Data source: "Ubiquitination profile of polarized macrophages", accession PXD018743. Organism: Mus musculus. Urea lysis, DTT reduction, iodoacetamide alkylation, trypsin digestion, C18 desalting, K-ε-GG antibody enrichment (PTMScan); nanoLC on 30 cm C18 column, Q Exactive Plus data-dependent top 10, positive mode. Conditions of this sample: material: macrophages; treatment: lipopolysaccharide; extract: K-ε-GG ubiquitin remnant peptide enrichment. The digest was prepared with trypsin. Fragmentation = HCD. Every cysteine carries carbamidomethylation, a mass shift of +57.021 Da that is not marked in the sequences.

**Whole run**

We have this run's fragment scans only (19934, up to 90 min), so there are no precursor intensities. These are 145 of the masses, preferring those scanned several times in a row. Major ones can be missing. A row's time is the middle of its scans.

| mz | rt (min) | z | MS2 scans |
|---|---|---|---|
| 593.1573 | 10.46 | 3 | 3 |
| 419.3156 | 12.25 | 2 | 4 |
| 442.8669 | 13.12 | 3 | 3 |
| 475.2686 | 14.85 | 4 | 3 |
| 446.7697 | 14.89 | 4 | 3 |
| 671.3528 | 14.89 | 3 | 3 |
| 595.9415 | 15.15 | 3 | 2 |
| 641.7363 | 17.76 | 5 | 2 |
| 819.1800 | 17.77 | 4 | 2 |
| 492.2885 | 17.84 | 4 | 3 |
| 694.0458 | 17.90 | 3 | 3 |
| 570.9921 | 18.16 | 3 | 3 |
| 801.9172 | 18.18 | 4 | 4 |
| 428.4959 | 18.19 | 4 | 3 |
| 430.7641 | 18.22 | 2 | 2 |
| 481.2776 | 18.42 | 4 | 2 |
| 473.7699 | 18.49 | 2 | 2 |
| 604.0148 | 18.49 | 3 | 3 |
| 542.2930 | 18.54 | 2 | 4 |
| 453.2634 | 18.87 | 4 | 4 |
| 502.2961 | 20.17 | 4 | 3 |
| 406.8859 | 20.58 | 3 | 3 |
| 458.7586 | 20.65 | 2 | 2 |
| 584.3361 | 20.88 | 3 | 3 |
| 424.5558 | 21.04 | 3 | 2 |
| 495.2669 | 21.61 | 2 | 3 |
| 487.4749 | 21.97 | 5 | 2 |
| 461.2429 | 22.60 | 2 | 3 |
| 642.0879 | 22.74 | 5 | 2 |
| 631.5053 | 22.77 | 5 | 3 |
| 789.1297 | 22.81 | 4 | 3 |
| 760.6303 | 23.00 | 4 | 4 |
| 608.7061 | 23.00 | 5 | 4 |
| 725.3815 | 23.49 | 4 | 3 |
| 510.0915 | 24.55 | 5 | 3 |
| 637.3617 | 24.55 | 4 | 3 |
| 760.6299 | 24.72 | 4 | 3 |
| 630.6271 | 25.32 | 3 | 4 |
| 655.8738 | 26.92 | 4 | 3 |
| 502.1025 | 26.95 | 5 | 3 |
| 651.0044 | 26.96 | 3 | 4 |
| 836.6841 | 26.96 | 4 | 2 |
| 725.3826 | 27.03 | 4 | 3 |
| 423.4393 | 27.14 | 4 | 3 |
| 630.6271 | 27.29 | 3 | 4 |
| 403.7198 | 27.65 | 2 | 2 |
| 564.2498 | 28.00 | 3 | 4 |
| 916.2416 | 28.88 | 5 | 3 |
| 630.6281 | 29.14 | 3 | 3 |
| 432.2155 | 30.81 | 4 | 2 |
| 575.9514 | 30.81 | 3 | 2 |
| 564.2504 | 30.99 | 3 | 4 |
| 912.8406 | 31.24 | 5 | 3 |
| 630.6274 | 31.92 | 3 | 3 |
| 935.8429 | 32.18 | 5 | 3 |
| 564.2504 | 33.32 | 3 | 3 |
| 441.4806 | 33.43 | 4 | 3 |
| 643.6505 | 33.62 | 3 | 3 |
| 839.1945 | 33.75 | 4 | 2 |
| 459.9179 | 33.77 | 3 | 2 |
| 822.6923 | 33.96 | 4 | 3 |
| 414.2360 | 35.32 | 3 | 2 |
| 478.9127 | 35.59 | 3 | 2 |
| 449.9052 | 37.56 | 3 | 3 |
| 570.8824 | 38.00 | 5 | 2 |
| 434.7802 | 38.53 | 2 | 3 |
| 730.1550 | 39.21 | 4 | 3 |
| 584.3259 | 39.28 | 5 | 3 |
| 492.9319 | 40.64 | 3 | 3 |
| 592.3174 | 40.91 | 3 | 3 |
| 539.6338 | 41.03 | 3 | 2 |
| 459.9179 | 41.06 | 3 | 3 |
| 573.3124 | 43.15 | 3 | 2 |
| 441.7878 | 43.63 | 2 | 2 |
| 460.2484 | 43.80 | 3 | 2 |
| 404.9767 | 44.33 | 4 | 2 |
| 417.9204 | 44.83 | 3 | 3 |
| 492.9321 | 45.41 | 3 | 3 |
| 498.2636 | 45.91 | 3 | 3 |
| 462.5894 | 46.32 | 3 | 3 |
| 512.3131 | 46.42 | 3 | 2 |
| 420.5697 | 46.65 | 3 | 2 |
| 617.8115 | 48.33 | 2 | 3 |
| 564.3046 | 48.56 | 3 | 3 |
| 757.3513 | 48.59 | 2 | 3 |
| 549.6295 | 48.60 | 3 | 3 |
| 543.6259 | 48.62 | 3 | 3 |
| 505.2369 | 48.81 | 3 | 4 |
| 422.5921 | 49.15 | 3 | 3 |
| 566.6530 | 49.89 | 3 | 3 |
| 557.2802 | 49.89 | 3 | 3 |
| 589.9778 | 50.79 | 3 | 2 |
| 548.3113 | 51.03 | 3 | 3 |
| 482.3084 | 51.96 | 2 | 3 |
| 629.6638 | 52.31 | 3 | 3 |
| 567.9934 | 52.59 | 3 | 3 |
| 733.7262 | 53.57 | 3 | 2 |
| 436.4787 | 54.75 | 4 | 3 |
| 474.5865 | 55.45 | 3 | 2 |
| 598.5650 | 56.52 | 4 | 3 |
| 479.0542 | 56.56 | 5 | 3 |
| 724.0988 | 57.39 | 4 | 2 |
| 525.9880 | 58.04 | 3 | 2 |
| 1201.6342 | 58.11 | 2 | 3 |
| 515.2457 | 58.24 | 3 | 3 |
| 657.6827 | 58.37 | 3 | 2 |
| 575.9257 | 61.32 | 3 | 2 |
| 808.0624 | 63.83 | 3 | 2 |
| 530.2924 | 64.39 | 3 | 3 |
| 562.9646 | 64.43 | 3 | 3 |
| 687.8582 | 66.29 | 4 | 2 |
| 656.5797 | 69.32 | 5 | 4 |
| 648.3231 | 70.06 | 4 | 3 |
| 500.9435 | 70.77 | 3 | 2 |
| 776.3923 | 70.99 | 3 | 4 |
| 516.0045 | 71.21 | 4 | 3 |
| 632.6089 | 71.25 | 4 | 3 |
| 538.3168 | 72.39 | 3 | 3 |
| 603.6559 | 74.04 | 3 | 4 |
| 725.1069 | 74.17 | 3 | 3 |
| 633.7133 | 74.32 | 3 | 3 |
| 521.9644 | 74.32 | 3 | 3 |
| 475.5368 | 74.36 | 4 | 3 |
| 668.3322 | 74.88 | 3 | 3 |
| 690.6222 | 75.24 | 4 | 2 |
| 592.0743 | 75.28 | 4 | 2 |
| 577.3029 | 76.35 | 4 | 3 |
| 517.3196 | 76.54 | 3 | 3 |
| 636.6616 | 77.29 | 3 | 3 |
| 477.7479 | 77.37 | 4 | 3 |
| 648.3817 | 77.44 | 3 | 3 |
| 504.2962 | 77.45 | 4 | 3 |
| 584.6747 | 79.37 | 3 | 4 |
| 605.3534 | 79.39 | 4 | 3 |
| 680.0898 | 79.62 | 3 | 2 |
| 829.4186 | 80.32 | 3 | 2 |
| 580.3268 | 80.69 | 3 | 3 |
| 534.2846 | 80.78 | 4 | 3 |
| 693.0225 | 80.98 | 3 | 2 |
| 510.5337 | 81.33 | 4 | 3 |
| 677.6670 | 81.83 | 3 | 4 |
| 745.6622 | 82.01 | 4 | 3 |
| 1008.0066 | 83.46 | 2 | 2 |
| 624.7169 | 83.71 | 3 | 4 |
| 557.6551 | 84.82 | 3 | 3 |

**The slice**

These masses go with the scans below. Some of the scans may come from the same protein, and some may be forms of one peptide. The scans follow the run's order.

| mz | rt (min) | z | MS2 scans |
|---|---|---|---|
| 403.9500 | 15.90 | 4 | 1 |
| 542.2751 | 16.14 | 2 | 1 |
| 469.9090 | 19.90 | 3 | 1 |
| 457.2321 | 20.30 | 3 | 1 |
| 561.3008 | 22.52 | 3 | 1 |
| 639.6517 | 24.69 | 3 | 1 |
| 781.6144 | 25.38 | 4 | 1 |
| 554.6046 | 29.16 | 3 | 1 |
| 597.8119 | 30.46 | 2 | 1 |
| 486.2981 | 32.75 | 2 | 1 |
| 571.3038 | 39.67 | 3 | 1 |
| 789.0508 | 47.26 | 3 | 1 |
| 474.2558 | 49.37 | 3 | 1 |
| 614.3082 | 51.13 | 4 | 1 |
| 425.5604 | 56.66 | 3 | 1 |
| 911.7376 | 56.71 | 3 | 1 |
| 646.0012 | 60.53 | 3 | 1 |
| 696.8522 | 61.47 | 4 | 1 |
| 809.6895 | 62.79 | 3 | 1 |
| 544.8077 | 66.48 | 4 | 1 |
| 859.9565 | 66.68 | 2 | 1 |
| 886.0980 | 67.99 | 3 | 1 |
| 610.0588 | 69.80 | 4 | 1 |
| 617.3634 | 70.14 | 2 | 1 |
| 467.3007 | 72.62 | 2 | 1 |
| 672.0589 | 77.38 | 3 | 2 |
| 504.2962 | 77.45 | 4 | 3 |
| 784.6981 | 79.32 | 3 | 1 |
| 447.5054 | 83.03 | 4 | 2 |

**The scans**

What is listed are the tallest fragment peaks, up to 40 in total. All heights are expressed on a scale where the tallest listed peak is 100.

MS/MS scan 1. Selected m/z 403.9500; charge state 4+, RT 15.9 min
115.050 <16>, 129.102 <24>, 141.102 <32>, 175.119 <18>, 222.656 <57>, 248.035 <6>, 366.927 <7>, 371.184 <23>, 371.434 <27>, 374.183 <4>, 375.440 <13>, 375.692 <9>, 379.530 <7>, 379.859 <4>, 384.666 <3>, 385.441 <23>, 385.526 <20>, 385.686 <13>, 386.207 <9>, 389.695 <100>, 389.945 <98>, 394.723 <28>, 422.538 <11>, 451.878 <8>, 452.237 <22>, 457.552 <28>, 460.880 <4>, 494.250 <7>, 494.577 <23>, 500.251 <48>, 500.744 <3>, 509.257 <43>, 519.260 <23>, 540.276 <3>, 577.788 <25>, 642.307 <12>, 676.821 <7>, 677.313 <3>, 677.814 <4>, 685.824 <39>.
Fragment assignments: 175.119 is y1, 222.656 is y3^2, 385.526 is y9^3, 386.207 is y6-NH3^2, 394.723 is y6^2, 452.237 is y7^2, 457.552 is y11^3, 500.251 is y8-H2O^2, 500.744 is y8-NH3^2, 509.257 is y8^2, 577.788 is y9^2, 642.307 is y10^2, 676.821 is y11-H2O^2, 677.313 is y11-NH3^2, 677.814 is y11-NH3^2+i, 685.824 is y11^2
Candidates: {"K[GG]SEHNDQSEIRR": "99%"}
Source protein: Interferon-induced protein with tetratricopeptide repeats 3 (Ifit3, Q64345)

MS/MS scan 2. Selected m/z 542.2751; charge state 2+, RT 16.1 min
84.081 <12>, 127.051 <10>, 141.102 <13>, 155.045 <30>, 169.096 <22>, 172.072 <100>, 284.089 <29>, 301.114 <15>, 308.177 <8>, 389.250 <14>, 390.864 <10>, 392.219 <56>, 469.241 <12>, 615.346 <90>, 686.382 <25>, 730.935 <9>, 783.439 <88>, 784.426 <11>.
Fragment assignments: 84.081 is immonium K-NH3, 141.102 is int. PA-CO, 155.045 is b2-NH3, 169.096 is int. PA, 172.072 is b2, 284.089 is b3-NH3, 301.114 is b3, 308.177 is y4^2, 389.250 is y2, 392.219 is y6^2, 469.241 is int. PEK[GG], 615.346 is y4, 686.382 is y5, 783.439 is y6
Candidates: {"GNEPAPEK[GG]K": "55%", "GNEPAPEKK[GG]": "45%"}
Source protein: Stromal membrane-associated protein 2 (Smap2, Q7TN29)

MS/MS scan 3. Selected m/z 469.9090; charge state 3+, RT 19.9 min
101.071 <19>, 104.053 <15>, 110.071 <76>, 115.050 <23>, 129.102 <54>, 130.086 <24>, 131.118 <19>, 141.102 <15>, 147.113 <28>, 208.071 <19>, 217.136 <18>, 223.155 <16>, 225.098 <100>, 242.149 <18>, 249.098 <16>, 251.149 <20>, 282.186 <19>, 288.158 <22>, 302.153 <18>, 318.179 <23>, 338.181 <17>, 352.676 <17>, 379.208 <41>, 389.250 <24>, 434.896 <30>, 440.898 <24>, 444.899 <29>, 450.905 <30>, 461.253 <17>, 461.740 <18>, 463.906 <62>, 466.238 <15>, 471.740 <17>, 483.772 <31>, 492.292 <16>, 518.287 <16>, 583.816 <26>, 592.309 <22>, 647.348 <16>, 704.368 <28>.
Fragment assignments: 101.071 is immonium Q, 110.071 is immonium H, 129.102 is y1-H2O, 130.086 is y1-NH3, 147.113 is y1, 223.155 is int. HI-CO, 225.098 is b2, 242.149 is int. IQ, 251.149 is int. HI, 302.153 is b5^2, 338.181 is b3, 352.676 is b6^2, 379.208 is int. HIQ, 389.250 is y2, 440.898 is y9^3, 463.906 is prec-H2O^3, 466.238 is b4, 471.740 is y6^2, 518.287 is y3, 592.309 is y8^2, 704.368 is y4
Candidates: {"SHIQHTWEK[GG]K": "99%"}
Source protein: Uncharacterized protein (Gvin4, Q8C9P2)

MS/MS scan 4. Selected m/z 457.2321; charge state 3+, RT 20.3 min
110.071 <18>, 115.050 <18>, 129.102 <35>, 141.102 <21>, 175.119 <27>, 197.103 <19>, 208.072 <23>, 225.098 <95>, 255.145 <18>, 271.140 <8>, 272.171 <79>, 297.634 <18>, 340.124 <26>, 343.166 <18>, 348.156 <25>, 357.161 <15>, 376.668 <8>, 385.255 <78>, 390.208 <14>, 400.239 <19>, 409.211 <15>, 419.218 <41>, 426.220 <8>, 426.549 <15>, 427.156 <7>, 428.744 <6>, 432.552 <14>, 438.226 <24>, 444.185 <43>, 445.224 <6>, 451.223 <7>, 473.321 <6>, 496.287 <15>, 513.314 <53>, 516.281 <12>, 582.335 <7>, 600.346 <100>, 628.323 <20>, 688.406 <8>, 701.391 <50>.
Fragment assignments: 110.071 is immonium H, 175.119 is y1, 197.103 is a2, 225.098 is b2, 255.145 is y2-NH3, 272.171 is y2, 340.124 is b3, 376.668 is b6-H2O^2, 385.255 is y3, 427.156 is b4, 451.223 is prec-H2O^3, 496.287 is y4-NH3, 513.314 is y4, 582.335 is y5-H2O, 600.346 is y5, 701.391 is y6
Candidates: {"SHDSK[GG]TSQLPR": "99%"}
Source protein: Myelin expression factor 2 (Myef2, Q8C854)

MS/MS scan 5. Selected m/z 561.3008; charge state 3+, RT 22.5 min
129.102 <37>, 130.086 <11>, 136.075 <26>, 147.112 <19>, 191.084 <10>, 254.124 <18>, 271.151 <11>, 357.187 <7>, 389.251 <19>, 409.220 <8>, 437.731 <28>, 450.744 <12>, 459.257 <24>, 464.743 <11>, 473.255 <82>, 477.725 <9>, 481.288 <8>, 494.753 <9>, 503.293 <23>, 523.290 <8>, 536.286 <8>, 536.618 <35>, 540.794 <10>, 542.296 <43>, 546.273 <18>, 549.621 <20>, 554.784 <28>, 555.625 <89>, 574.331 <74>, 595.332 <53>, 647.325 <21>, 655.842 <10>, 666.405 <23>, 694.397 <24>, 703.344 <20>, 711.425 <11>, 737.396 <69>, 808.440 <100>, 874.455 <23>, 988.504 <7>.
Fragment assignments: 129.102 is y1-H2O, 130.086 is y1-NH3, 136.075 is immonium Y, 147.112 is y1, 254.124 is b2-NH3, 271.151 is b2, 357.187 is int. NK[GG], 389.251 is y2, 437.731 is y6^2, 464.743 is b8-NH3^2, 473.255 is b8^2, 481.288 is b4, 494.753 is y7^2, 503.293 is y3, 523.290 is y12^3, 546.273 is b9-NH3^2, 554.784 is b9^2, 555.625 is prec-NH3^3, 574.331 is y4, 595.332 is b5, 647.325 is b11^2, 666.405 is a6, 694.397 is b6, 737.396 is y5, 808.440 is b7, 874.455 is y6, 988.504 is y7
Candidates: {"NRPINVNHYANK[GG]K": "99%"}
Source protein: Ninjurin-1 (Ninj1, O70131)

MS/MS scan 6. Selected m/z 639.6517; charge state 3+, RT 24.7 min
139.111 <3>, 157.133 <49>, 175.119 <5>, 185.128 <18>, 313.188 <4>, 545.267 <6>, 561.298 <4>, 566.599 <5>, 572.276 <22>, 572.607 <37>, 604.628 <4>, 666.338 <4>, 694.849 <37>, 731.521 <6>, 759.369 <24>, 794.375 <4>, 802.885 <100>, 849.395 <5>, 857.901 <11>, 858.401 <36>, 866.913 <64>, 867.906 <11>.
Fragment assignments: 157.133 is a2, 175.119 is y1, 185.128 is b2, 313.188 is b3, 545.267 is y9^2, 561.298 is y5, 666.338 is y10^2, 694.849 is y11^2, 759.369 is y12^2, 794.375 is y13-NH3^2, 802.885 is y13^2, 857.901 is y14-H2O^2, 858.401 is y14-NH3^2, 866.913 is y14^2
Candidates: {"ALQSEGK[GG]NREEEAVSR": "99%"}
Source protein: Uncharacterized protein (Gvin4, Q8C9P2)

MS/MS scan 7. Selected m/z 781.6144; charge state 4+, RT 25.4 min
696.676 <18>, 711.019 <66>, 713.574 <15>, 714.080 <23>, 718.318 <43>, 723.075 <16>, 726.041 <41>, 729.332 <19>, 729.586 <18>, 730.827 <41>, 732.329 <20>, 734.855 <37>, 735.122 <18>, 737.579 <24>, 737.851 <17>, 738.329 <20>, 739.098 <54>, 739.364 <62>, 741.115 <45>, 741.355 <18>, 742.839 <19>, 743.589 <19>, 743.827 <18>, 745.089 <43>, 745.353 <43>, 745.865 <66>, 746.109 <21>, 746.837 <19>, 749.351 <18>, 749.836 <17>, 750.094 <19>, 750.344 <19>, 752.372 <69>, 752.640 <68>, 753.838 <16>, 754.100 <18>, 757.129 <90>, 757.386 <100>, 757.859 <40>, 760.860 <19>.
Fragment assignments: no ion series assigned
Candidates: no peptide assigned

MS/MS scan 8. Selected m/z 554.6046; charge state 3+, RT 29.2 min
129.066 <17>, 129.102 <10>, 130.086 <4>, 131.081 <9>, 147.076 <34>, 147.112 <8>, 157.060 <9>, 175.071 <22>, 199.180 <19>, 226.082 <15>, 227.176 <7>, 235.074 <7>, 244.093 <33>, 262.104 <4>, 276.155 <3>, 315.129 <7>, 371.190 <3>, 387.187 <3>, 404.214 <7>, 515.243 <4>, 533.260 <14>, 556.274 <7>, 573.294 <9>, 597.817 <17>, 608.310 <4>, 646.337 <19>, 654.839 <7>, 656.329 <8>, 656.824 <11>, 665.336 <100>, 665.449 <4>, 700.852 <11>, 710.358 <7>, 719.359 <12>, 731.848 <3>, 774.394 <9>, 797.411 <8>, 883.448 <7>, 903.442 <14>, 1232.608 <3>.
Fragment assignments: 129.102 is y1-H2O, 130.086 is y1-NH3, 147.076 is a2, 147.112 is y1, 157.060 is b2-H2O, 175.071 is b2, 244.093 is b3-H2O, 262.104 is b3, 276.155 is y2, 315.129 is b4-H2O, 371.190 is int. EQL, 387.187 is y3-NH3, 404.214 is y3, 515.243 is y4-H2O, 533.260 is y4, 556.274 is b10-H2O^2, 573.294 is y8^2, 646.337 is y5, 656.329 is y10-H2O^2, 656.824 is y10-NH3^2, 665.336 is y10^2, 700.852 is y11^2, 774.394 is y6, 797.411 is int. PSK[GG]EQL, 903.442 is y7, 1232.608 is y9
Candidates: {"SSSAPSK[GG]EQLEQEK": "99%"}
Source protein: Eukaryotic translation initiation factor 4 gamma 2 (Eif4g2, Q62448)

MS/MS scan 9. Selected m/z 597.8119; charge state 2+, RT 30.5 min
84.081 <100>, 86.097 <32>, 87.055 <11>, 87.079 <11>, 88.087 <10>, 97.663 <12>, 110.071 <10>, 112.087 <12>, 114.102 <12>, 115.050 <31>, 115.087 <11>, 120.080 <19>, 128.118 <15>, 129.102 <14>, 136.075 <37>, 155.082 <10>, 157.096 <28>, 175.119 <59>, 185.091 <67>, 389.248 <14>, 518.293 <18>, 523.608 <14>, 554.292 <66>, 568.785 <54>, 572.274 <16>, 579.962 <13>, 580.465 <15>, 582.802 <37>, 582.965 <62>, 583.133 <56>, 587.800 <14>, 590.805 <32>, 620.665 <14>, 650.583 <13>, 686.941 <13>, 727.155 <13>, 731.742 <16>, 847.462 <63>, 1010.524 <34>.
Fragment assignments: no ion series assigned
Candidates: not identified

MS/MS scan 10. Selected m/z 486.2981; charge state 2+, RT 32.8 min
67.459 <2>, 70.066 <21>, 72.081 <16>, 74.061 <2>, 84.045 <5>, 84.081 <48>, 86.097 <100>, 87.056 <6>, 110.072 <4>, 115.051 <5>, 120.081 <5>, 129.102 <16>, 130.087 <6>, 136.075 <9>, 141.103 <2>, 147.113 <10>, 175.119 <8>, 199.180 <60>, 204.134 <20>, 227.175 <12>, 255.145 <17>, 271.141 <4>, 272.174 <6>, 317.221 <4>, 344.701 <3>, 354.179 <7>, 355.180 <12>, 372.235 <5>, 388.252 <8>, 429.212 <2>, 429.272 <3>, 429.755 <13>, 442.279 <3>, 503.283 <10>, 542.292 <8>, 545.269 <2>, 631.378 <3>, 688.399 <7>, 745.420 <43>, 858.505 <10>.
Fragment assignments: 84.081 is immonium K-NH3, 86.097 is immonium L/I, 129.102 is y1-H2O, 130.087 is y1-NH3, 147.113 is y1, 199.180 is a2, 204.134 is y2, 227.175 is b2, 317.221 is y3, 388.252 is y4, 429.212 is int. K[GG]DA, 429.755 is y7^2, 503.283 is y5, 542.292 is int. IK[GG]DA, 745.420 is y6, 858.505 is y7
Candidates: {"LIK[GG]DALGK": "99%"}
Source protein: Interferon-induced protein with tetratricopeptide repeats 3 (Ifit3, Q64345)

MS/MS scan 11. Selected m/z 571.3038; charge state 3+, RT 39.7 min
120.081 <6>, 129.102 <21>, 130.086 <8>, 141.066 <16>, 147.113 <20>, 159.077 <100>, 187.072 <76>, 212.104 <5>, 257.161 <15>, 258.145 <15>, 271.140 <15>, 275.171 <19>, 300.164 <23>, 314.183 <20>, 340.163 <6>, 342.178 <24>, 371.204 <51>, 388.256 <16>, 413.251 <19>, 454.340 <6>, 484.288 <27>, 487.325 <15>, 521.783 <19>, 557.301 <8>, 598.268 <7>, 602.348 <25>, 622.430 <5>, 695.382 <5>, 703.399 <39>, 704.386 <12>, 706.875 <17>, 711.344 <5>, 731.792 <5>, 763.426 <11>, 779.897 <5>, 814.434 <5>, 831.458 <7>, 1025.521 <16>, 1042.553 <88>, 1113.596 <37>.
Fragment assignments: 129.102 is y1-H2O, 130.086 is y1-NH3, 147.113 is y1, 159.077 is a2, 187.072 is b2, 212.104 is int. PN, 257.161 is y2-H2O, 258.145 is y2-NH3, 275.171 is y2, 300.164 is b5^2, 314.183 is int. K[GG]A, 340.163 is int. PNQ, 371.204 is int. GK[GG]A, 388.256 is y3, 413.251 is int. LGK[GG], 484.288 is int. ALGK[GG], 487.325 is y4, 521.783 is y9^2, 557.301 is y10^2, 602.348 is y5, 703.399 is y6, 706.875 is y12^2, 763.426 is y13^2, 814.434 is y7-NH3, 831.458 is y7, 1025.521 is y9-NH3, 1042.553 is y9, 1113.596 is y10
Candidates: {"DALGK[GG]APNQTDVLQK": "99%"}
Source protein: Interferon-induced protein with tetratricopeptide repeats 3 (Ifit3, Q64345)

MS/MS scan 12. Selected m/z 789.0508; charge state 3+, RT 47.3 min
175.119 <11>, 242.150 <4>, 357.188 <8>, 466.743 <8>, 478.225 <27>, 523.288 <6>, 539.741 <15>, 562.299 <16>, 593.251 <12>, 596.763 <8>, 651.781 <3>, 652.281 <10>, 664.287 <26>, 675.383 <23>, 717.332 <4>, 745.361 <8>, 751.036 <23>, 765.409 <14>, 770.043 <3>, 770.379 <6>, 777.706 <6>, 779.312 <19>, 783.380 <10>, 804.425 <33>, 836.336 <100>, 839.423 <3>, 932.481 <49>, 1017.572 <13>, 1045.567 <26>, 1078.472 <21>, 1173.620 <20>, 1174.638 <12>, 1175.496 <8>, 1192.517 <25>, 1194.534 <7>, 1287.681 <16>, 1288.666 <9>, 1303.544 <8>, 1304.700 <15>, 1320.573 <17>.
Fragment assignments: 175.119 is y1, 242.150 is int. QL, 357.188 is int. NK[GG], 466.743 is b7^2, 478.225 is y4, 523.288 is b8^2, 539.741 is y9^2, 562.299 is b4, 593.251 is y5, 596.763 is y10^2, 651.781 is y11-H2O^2, 652.281 is y11-NH3^2, 664.287 is y6, 675.383 is b5, 717.332 is y12^2, 765.409 is b11^2, 779.312 is y7, 783.380 is prec-NH3^3, 804.425 is b6, 836.336 is y8, 932.481 is b7, 1017.572 is a8, 1045.567 is b8, 1078.472 is y9, 1173.620 is b9, 1175.496 is y10-NH3, 1192.517 is y10, 1287.681 is b10, 1303.544 is y11-NH3, 1320.573 is y11
Candidates: {"YREILEQLQNK[GG]GDADSSER": "99%"}
Source protein: Interferon-induced protein with tetratricopeptide repeats 3 (Ifit3, Q64345)

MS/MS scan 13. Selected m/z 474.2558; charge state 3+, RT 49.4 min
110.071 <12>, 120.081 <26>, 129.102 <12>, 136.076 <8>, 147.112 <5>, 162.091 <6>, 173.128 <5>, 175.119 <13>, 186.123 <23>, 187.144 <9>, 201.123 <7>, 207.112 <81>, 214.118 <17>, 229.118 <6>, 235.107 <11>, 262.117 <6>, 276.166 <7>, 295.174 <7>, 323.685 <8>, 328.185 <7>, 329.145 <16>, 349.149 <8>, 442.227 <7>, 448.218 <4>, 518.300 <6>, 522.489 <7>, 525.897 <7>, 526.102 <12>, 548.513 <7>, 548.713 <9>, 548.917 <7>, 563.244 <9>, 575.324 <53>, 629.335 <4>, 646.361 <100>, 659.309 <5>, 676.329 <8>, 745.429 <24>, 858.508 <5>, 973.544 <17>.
Fragment assignments: 120.081 is immonium F, 175.119 is y1, 186.123 is int. NV-CO, 201.123 is int. DL-CO, 207.112 is a2, 214.118 is int. NV, 229.118 is int. DL, 235.107 is b2, 262.117 is int. FN, 276.166 is y2, 323.685 is y5^2, 328.185 is int. VDL, 329.145 is int. NVD, 349.149 is b3, 442.227 is int. NVDL, 448.218 is b4, 518.300 is y3, 563.244 is b5, 575.324 is y4, 629.335 is y5-NH3, 646.361 is y5, 676.329 is b6, 745.429 is y6, 858.508 is y7, 973.544 is y8
Candidates: {"SFNVDLVAGK[GG]TR": "99%"}
Source protein: Galectin-8 (Lgals8, Q9JL15)

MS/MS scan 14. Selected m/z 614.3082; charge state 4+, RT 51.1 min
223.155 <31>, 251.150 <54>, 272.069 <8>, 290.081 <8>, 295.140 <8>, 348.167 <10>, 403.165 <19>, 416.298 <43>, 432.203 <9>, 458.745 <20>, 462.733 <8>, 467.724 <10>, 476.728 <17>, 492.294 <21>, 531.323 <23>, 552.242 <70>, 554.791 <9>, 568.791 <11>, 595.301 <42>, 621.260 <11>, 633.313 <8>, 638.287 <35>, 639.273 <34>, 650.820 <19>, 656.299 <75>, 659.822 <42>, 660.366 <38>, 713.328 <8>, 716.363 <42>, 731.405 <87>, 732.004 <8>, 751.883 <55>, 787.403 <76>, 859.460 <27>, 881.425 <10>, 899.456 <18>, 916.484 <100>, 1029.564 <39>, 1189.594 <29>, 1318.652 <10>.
Fragment assignments: 223.155 is a2, 251.150 is b2, 272.069 is int. EC-H2O, 290.081 is int. EC, 348.167 is b3-H2O, 403.165 is int. LEC, 416.298 is y3, 432.203 is b7-H2O^2, 458.745 is y8^2, 467.724 is b8-H2O^2, 476.728 is b8^2, 531.323 is y4, 552.242 is b5, 568.791 is b10^2, 595.301 is y10^2, 621.260 is b6-H2O, 633.313 is b11^2, 639.273 is b6, 650.820 is y11-H2O^2, 659.822 is y11^2, 660.366 is y5, 713.328 is b12^2, 716.363 is y12^2, 731.405 is y6, 751.883 is y13^2, 787.403 is y14^2, 859.460 is y7, 899.456 is y8-NH3, 916.484 is y8, 1029.564 is y9, 1189.594 is y10, 1318.652 is y11
Candidates: {"HLDGESK[GG]AALECLGQAEDLRK": "99%"}
Source protein: Interferon-induced protein with tetratricopeptide repeats 3 (Ifit3, Q64345)

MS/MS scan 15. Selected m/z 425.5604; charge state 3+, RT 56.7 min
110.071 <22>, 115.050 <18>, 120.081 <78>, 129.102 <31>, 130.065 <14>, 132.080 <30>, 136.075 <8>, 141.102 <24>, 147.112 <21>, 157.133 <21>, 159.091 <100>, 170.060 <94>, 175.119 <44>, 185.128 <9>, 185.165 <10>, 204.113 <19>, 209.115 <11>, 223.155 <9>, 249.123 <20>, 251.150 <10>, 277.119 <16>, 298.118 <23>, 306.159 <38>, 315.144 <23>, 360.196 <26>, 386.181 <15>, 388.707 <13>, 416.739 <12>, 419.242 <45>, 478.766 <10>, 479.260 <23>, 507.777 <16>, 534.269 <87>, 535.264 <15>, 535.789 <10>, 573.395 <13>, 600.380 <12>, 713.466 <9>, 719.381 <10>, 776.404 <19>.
Fragment assignments: 157.133 is int. AI-CO, 159.091 is immonium W, 175.119 is y1, 185.128 is int. AI, 298.118 is b2-NH3, 306.159 is y2, 315.144 is b2, 386.181 is b3, 388.707 is y5^2, 419.242 is y3, 534.269 is y4, 535.789 is y8-H2O^2, 776.404 is y5
Candidates: {"WQAIK[GG]DLMR": "99%"}
Source protein: Myelin expression factor 2 (Myef2, Q8C854)

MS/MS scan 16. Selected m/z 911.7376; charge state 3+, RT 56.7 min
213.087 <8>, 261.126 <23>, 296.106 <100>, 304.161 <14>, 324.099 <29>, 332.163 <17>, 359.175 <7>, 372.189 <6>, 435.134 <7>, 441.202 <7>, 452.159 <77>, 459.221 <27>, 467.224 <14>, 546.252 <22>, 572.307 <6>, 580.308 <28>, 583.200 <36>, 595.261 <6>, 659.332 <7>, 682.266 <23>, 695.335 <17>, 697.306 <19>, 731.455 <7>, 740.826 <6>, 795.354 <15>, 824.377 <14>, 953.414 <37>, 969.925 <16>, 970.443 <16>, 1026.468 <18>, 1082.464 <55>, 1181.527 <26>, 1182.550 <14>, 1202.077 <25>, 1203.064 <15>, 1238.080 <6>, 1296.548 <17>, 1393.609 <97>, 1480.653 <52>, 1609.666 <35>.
Fragment assignments: 213.087 is int. PD, 296.106 is a2, 304.161 is y2, 324.099 is b2, 359.175 is int. QMV, 372.189 is int. K[GG]E, 435.134 is b3-NH3, 452.159 is b3, 459.221 is int. SK[GG]E, 467.224 is y3, 546.252 is int. SK[GG]ES, 572.307 is int. ISK[GG]E, 580.308 is y4, 583.200 is b4, 682.266 is b5, 695.335 is y5, 697.306 is y11^2, 740.826 is y12^2, 795.354 is b6, 824.377 is y6, 953.414 is y7, 969.925 is y15^2, 1026.468 is y16^2, 1082.464 is y8, 1181.527 is y9, 1296.548 is y10, 1393.609 is y11, 1480.653 is y12, 1609.666 is y13
Candidates: {"CYQMVISK[GG]ESPDVEEEDLYER": "99%"}
Source protein: Interferon-induced protein with tetratricopeptide repeats 3 (Ifit3, Q64345)

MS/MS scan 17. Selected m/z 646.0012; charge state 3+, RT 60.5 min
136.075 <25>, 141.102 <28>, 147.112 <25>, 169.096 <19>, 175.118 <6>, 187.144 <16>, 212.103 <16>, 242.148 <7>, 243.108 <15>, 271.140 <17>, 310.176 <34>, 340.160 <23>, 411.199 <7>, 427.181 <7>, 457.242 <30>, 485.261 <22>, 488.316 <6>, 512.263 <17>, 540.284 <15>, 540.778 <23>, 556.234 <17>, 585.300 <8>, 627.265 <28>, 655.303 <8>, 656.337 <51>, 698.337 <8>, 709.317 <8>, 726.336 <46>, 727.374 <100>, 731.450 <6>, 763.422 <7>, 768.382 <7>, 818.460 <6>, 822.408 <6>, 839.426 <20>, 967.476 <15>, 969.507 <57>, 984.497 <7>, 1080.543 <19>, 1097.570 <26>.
Fragment assignments: 136.075 is immonium Y, 141.102 is a2, 147.112 is y1, 169.096 is b2, 212.103 is int. PN, 242.148 is int. LQ, 243.108 is int. NQ, 271.140 is int. AAQ, 310.176 is y2, 340.160 is int. PNQ, 411.199 is b4, 457.242 is y3, 485.261 is y7^2, 540.778 is y8-NH3^2, 556.234 is int. PNQTD, 585.300 is y4, 627.265 is b6, 655.303 is int. PNQTDV, 656.337 is y5, 709.317 is b7-NH3, 726.336 is b7, 727.374 is y6, 839.426 is b8, 967.476 is b9, 969.507 is y7, 1080.543 is y8-NH3, 1097.570 is y8
Candidates: {"APNQTDVLQK[GG]AAQFYK": "99%"}
Source protein: Interferon-induced protein with tetratricopeptide repeats 3 (Ifit3, Q64345)

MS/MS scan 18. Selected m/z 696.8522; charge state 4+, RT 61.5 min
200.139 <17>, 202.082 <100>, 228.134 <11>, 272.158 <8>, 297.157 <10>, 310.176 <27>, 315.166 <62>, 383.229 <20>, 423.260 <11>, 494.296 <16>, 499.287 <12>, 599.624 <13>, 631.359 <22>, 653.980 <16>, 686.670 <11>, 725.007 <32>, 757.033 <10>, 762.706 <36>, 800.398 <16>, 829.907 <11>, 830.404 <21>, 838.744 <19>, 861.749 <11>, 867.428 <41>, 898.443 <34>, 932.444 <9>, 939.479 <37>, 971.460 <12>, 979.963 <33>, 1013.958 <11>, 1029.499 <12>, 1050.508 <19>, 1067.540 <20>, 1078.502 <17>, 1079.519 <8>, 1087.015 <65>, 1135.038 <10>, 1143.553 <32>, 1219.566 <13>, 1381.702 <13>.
Fragment assignments: 200.139 is int. NL-CO, 202.082 is int. SN, 228.134 is int. NL, 272.158 is b3, 297.157 is int. LSN-H2O, 310.176 is y2, 315.166 is int. LSN, 423.260 is y3, 494.296 is y4, 499.287 is b5, 631.359 is y5, 686.670 is y17^3, 725.007 is y18^3, 762.706 is y19^3, 800.398 is y20^3, 829.907 is y14^2, 830.404 is y14^2+i, 867.428 is y22^3, 898.443 is y15^2, 939.479 is y8, 971.460 is y16-NH3^2, 979.963 is y16^2, 1029.499 is y17^2, 1050.508 is y9-NH3, 1067.540 is y9, 1078.502 is y18-NH3^2, 1087.015 is y18^2, 1135.038 is y19-NH3^2, 1143.553 is y19^2, 1381.702 is y12
Candidates: {"ALSNLIDVYHNYSNIQGNHHALYK": "99%"}
Source protein: Protein S100-A8 (S100a8, P27005)

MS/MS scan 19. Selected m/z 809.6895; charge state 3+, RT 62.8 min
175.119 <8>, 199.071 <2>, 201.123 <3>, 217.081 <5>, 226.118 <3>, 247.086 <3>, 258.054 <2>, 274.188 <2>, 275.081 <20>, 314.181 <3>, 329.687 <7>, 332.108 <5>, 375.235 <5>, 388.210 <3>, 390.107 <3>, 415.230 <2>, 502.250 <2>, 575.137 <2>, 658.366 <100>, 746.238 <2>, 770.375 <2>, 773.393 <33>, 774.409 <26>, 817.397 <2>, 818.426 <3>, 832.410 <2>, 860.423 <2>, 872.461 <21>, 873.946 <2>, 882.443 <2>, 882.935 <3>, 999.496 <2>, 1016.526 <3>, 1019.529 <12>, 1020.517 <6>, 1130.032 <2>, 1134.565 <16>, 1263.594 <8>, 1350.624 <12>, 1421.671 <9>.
Fragment assignments: 175.119 is y1, 199.071 is int. SE-H2O, 201.123 is int. TV, 217.081 is int. SE, 247.086 is a2, 258.054 is b2-NH3, 274.188 is y2, 275.081 is b2, 314.181 is int. K[GG]A, 329.687 is y5^2, 332.108 is int. SED, 375.235 is y3, 390.107 is b3, 415.230 is int. ATK[GG], 575.137 is b5-NH3, 658.366 is y5, 746.238 is b7-H2O, 773.393 is y6, 832.410 is y13^2, 872.461 is y7, 882.935 is y14^2, 1019.529 is y8, 1134.565 is y9, 1263.594 is y10, 1350.624 is y11, 1421.671 is y12
Candidates: {"NCDSDATK[GG]ASEDFVDPWTVR": "99%"}
Source protein: Tryptophan--tRNA ligase, cytoplasmic (Wars1, P32921)

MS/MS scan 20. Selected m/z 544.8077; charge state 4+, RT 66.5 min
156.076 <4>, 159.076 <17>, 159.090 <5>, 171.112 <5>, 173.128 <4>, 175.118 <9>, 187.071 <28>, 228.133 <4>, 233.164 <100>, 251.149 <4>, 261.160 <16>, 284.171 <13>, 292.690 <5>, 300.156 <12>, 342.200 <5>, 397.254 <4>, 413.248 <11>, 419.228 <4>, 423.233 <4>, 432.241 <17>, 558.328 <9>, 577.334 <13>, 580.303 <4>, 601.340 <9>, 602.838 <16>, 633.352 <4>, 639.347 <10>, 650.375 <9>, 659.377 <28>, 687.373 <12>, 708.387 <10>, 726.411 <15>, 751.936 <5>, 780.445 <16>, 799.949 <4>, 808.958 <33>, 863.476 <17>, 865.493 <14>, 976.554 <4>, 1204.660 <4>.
Fragment assignments: 159.076 is int. GE-CO, 171.112 is int. IG, 187.071 is int. GE, 233.164 is a2, 251.149 is int. IH, 261.160 is b2, 284.171 is y2, 300.156 is int. IGE, 342.200 is int. LDL, 397.254 is y3, 413.248 is int. LGK[GG], 423.233 is y7-H2O^2, 432.241 is y7^2, 577.334 is y14^3, 602.838 is y10^2, 639.347 is y16^3, 650.375 is y11-H2O^2, 659.377 is y11^2, 726.411 is y6, 780.445 is y12^2, 799.949 is y13-H2O^2, 808.958 is y13^2, 863.476 is y7, 865.493 is y14^2, 976.554 is y8, 1204.660 is y10
Candidates: {"FIGELGK[GG]LDLIHESILHK": "99%"}
Source protein: Eukaryotic translation initiation factor 4 gamma 2 (Eif4g2, Q62448)

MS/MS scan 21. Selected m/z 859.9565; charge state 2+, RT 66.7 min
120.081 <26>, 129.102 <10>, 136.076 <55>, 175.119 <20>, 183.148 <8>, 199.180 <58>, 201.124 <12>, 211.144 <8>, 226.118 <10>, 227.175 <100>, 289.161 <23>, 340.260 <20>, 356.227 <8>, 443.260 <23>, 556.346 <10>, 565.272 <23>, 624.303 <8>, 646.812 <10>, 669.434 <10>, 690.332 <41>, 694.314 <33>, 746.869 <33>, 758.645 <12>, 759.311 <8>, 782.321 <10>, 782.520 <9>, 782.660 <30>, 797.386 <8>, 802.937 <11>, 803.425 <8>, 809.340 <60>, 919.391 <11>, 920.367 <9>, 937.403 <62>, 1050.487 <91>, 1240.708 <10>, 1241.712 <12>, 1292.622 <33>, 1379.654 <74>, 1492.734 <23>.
Fragment assignments: 120.081 is immonium F, 175.119 is y1, 199.180 is a2, 201.124 is int. IS, 227.175 is b2, 289.161 is y2, 340.260 is b3, 356.227 is int. K[GG]L, 443.260 is int. ISK[GG], 556.346 is int. LISK[GG], 565.272 is y4, 646.812 is y9^2, 669.434 is b5, 690.332 is y10^2, 694.314 is y5, 746.869 is y11^2, 782.520 is b6, 803.425 is y12^2, 809.340 is y6, 919.391 is y7-H2O, 920.367 is y7-NH3, 937.403 is y7, 1050.487 is y8, 1292.622 is y9, 1379.654 is y10, 1492.734 is y11
Candidates: {"LLISK[GG]LQDEFENR": "99%"}
Source protein: Eukaryotic translation initiation factor 4 gamma 2 (Eif4g2, Q62448)

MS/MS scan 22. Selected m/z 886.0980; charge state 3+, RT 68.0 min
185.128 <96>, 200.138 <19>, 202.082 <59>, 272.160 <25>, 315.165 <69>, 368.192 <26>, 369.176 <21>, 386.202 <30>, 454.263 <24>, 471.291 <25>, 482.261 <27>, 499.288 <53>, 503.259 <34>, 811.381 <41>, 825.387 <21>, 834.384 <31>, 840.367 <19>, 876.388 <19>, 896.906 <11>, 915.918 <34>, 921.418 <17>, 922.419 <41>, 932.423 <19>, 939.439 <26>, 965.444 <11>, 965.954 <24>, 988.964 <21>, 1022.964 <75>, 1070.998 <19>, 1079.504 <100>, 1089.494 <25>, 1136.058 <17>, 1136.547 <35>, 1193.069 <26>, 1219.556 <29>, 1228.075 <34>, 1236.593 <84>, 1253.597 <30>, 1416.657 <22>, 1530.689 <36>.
Relative to scan 18, this peptide measures about 128.11 Da lighter. The peaks in common include scan 18's b3 and b5. Shifted by that mass, divided by the ion's charge: scan 18's y5 to 503.259 (y4 here), y8 to 811.381 (y7 here), y9 to 939.439 (y8 here), y12 to 1253.597 (y11 here), y15^2 to 834.384 (y14^2 here).
Fragment assignments: 185.128 is b2, 202.082 is int. SN, 272.160 is b3, 315.165 is int. LSN, 368.192 is b4-H2O, 369.176 is b4-NH3, 386.202 is b4, 471.291 is a5, 482.261 is b5-NH3, 499.288 is b5, 503.259 is y4, 811.381 is y7, 825.387 is y14-H2O^2, 834.384 is y14^2, 915.918 is y15^2, 922.419 is y8-NH3, 939.439 is y8, 965.444 is y16^2, 965.954 is y16^2+i, 1022.964 is y17^2, 1070.998 is y18-NH3^2, 1079.504 is y18^2, 1193.069 is y20^2, 1228.075 is y21-NH3^2, 1236.593 is y21^2, 1253.597 is y11, 1416.657 is y12
Candidates: {"ALSNLIDVYHNYSNIQGNHHALY": "99%"}
Source protein: Protein S100-A8 (S100a8, P27005)

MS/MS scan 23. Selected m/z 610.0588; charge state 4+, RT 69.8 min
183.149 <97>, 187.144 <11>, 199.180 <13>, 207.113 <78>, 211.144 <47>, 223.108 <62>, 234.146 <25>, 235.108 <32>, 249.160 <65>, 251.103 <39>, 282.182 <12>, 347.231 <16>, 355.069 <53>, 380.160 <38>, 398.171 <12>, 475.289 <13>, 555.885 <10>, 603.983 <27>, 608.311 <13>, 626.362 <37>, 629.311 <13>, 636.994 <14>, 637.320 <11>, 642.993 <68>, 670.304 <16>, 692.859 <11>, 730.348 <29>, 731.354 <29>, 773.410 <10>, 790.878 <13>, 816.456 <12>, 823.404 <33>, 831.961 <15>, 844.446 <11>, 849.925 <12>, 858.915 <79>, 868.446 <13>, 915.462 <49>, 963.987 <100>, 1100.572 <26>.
Fragment assignments: 183.149 is int. IP-CO, 207.113 is a2, 211.144 is int. IP, 223.108 is int. SY-CO, 234.146 is y2, 235.108 is b2, 251.103 is int. SY, 282.182 is int. PLA, 347.231 is y3, 380.160 is b3-H2O, 398.171 is b3, 475.289 is y4, 608.311 is b5, 642.993 is y16^3, 692.859 is y11^2, 816.456 is y7, 823.404 is y13^2, 849.925 is y14-H2O^2, 858.915 is y14^2, 915.462 is y15^2, 963.987 is y16^2, 1100.572 is y9
Candidates: {"FSYIPLATCHFHFNNLQLSK": "99%"}
Source protein: Uncharacterized protein (Gvin4, Q8C9P2)

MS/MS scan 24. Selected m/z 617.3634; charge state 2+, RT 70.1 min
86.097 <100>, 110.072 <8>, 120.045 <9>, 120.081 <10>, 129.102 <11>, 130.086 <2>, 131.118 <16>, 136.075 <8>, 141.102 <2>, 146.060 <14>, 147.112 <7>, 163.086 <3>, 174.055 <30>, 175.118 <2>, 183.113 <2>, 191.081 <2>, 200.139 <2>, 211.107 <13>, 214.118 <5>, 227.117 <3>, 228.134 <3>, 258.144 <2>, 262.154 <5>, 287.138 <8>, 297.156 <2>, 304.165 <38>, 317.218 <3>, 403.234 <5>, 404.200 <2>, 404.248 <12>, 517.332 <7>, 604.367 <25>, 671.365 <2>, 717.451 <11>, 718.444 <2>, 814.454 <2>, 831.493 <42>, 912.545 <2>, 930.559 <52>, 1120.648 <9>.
Fragment assignments: no ion series assigned
Candidates: not identified

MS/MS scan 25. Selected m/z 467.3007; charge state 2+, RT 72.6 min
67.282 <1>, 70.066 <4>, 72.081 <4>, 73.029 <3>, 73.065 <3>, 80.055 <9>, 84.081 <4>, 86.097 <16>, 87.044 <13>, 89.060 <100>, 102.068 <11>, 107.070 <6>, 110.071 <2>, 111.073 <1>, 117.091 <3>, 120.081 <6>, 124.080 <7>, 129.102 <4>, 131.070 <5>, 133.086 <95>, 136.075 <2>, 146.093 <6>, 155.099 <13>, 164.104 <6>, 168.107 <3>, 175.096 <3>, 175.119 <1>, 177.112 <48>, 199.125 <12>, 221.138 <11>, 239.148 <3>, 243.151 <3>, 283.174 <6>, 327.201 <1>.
Fragment assignments: no ion series assigned
Candidates: unknown

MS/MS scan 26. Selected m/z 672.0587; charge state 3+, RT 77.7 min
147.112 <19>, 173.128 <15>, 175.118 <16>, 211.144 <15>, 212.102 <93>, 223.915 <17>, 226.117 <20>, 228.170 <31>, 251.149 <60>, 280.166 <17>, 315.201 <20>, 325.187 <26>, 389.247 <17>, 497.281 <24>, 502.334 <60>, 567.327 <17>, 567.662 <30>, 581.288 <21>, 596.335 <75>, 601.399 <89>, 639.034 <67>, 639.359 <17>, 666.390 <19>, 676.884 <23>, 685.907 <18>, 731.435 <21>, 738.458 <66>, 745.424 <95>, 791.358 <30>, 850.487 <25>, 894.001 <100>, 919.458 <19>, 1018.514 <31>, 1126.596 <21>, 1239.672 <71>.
Fragment assignments: 175.118 is y1, 211.144 is b2-NH3, 228.170 is b2, 251.149 is int. LH, 315.201 is b3, 389.247 is y3, 497.281 is y8-H2O^2, 502.334 is y4, 567.327 is y14^3, 567.662 is y14^3+i, 596.335 is y15^3, 601.399 is y5, 639.034 is y16^3, 666.390 is prec-NH3^3, 676.884 is y11^2, 738.458 is y6, 745.424 is y12^2, 850.487 is y14^2, 894.001 is y15^2, 1126.596 is y9, 1239.672 is y10
Candidates: {"VKSPLHLLDCIHVLLTR": "99%"}
Source protein: Nuclear pore complex protein Nup155 (Nup155, Q99P88)

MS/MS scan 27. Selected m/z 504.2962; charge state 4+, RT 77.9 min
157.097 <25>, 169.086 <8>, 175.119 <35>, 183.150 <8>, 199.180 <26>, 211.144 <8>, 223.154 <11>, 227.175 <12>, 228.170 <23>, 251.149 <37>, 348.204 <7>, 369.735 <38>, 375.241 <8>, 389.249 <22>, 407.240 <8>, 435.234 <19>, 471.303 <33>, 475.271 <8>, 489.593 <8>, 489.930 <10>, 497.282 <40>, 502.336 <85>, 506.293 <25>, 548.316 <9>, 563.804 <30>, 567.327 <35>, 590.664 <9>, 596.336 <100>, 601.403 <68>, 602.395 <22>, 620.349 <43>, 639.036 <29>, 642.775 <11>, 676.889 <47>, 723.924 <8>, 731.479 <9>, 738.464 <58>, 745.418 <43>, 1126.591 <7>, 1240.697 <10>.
The same neutral mass as scan 26, at another charge and at about the same time. Shared peaks include scan 26's y4, y5, y6, y11^2, y12^2, y14^3, y15^3 and y16^3.
Fragment assignments: 175.119 is y1, 199.180 is int. LL-CO, 211.144 is b2-NH3, 223.154 is int. LH-CO, 227.175 is int. LL, 228.170 is b2, 251.149 is int. LH, 348.204 is int. PLH, 369.735 is y6^2, 389.249 is y3, 435.234 is int. SPLH, 497.282 is y12^3, 502.336 is y4, 506.293 is y8^2, 563.804 is y9^2, 567.327 is y14^3, 596.336 is y15^3, 601.403 is y5, 620.349 is y10^2, 639.036 is y16^3, 676.889 is y11^2, 738.464 is y6, 745.418 is y12^2
Candidates: {"VKSPLHLLDCIHVLLTR": "99%"}
Source protein: Nuclear pore complex protein Nup155 (Nup155, Q99P88)

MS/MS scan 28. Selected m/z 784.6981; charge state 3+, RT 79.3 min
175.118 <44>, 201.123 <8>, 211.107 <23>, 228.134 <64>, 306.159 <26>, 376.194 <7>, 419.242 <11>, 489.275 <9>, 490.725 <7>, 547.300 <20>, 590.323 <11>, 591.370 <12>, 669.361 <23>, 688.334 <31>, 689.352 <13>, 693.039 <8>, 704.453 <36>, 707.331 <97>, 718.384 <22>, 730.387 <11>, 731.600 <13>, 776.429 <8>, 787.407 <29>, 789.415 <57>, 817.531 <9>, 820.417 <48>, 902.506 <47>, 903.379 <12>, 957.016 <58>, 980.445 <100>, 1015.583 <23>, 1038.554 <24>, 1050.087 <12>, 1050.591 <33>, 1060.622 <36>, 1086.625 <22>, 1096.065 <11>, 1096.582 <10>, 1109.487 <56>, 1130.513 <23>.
Fragment assignments: 175.118 is y1, 211.107 is b2-NH3, 228.134 is b2, 306.159 is y2, 419.242 is y3, 490.725 is y7^2, 547.300 is y4, 707.331 is y5, 820.417 is y6, 980.445 is y7, 1109.487 is y8, 1130.513 is b9
Candidates: {"VQLK[GG]DMGEDLECLCQIMR": "99%"}
Source protein: Eukaryotic translation initiation factor 4 gamma 2 (Eif4g2, Q62448)

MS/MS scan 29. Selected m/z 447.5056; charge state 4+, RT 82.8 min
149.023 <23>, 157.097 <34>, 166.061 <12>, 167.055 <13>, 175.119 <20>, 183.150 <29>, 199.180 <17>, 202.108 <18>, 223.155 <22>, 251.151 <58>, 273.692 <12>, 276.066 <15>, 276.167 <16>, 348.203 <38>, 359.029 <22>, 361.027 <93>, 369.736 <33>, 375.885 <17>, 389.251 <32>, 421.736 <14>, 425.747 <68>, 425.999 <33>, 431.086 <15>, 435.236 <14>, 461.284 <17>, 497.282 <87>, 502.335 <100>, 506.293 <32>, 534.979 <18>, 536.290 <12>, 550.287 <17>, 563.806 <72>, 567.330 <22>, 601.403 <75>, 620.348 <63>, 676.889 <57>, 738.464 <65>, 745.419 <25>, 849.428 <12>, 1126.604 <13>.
Relative to scan 26, the neutral mass is about 227.16 Da lighter. Shared peaks include that scan's y3, y4, y5, y6, y9, y11^2, y12^2 and y14^3.
Fragment assignments: 157.097 is a2, 175.119 is y1, 223.155 is int. LH-CO, 251.151 is int. LH, 276.066 is int. DC, 276.167 is y2, 348.203 is int. PLH, 369.736 is y6^2, 389.251 is y3, 425.747 is y14^4, 425.999 is y14^4+i, 435.236 is b4, 461.284 is int. PLHL, 497.282 is y12^3, 502.335 is y4, 506.293 is y8^2, 534.979 is y13^3, 563.806 is y9^2, 567.330 is y14^3, 601.403 is y5, 620.348 is y10^2, 676.889 is y11^2, 738.464 is y6, 745.419 is y12^2, 1126.604 is y9
Candidates: {"SPLHLLDCIHVLLTR": "99%"}
Source protein: Nuclear pore complex protein Nup155 (Nup155, Q99P88)

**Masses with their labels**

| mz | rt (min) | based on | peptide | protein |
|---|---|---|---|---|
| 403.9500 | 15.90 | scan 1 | K[GG]SEHNDQSEIRR | Ifit3 |
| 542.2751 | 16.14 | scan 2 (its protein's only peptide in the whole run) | GNEPAPEK[GG]K (site uncertain) | Smap2 (rests on one peptide) |
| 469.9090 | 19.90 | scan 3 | SHIQHTWEK[GG]K | Gvin4 |
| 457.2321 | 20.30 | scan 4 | SHDSK[GG]TSQLPR | Myef2 |
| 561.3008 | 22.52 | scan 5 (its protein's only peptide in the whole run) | NRPINVNHYANK[GG]K | Ninj1 (rests on one peptide) |
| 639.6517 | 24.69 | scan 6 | ALQSEGK[GG]NREEEAVSR | Gvin4 |
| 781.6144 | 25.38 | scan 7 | unknown | - |
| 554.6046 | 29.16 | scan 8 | SSSAPSK[GG]EQLEQEK | Eif4g2 |
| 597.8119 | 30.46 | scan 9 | unknown | - |
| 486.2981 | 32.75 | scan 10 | LIK[GG]DALGK | Ifit3 |
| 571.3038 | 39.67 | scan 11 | DALGK[GG]APNQTDVLQK | Ifit3 |
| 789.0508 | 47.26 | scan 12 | YREILEQLQNK[GG]GDADSSER | Ifit3 |
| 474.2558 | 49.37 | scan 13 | SFNVDLVAGK[GG]TR | Lgals8 |
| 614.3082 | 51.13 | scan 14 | HLDGESK[GG]AALECLGQAEDLRK | Ifit3 |
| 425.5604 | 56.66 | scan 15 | WQAIK[GG]DLMR | Myef2 |
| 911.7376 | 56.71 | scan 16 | CYQMVISK[GG]ESPDVEEEDLYER | Ifit3 |
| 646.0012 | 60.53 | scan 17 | APNQTDVLQK[GG]AAQFYK | Ifit3 |
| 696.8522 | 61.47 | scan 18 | ALSNLIDVYHNYSNIQGNHHALYK | S100a8 |
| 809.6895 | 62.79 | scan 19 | NCDSDATK[GG]ASEDFVDPWTVR | Wars1 |
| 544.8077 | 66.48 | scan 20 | FIGELGK[GG]LDLIHESILHK | Eif4g2 |
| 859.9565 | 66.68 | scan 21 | LLISK[GG]LQDEFENR | Eif4g2 |
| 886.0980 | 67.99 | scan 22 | ALSNLIDVYHNYSNIQGNHHALY | S100a8 |
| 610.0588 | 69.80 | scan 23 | FSYIPLATCHFHFNNLQLSK | Gvin4 |
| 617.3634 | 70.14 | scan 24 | unknown | - |
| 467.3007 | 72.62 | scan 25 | unknown | - |
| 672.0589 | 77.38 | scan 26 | VKSPLHLLDCIHVLLTR | Nup155 |
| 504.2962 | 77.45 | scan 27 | VKSPLHLLDCIHVLLTR | Nup155 |
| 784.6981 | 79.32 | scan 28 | VQLK[GG]DMGEDLECLCQIMR | Eif4g2 |
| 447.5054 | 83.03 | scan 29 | SPLHLLDCIHVLLTR | Nup155 |

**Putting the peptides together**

- Scans 1, 10, 11, 12, 14, 16 and 17: 7 peptides of Interferon-induced protein with tetratricopeptide repeats 3 (Ifit3, Q64345). These scans cover residues 62-93, 229-252, 285-303 and 344-364 of its 403 residues.
- Scans 3, 6 and 23: 3 peptides of Uncharacterized protein (Gvin4, Q8C9P2). These scans cover residues 64-73, 114-129 and 296-315 of its 377 residues.
- Scans 4 and 15: 2 peptides of Myelin expression factor 2 (Myef2, Q8C854). These scans cover residues 104-112 and 310-320 of its 591 residues.
- Scans 8, 20, 21 and 28: 4 peptides of Eukaryotic translation initiation factor 4 gamma 2 (Eif4g2, Q62448). These scans cover residues 166-178, 213-230, 242-259 and 792-805 of its 906 residues.
- Scans 18 and 22: 2 peptides of Protein S100-A8 (S100a8, P27005). These scans cover residues 8-31 of its 89 residues.
- Scans 26, 27 and 29: 2 peptides of Nuclear pore complex protein Nup155 (Nup155, Q99P88). These scans cover residues 1317-1333 of its 1391 residues.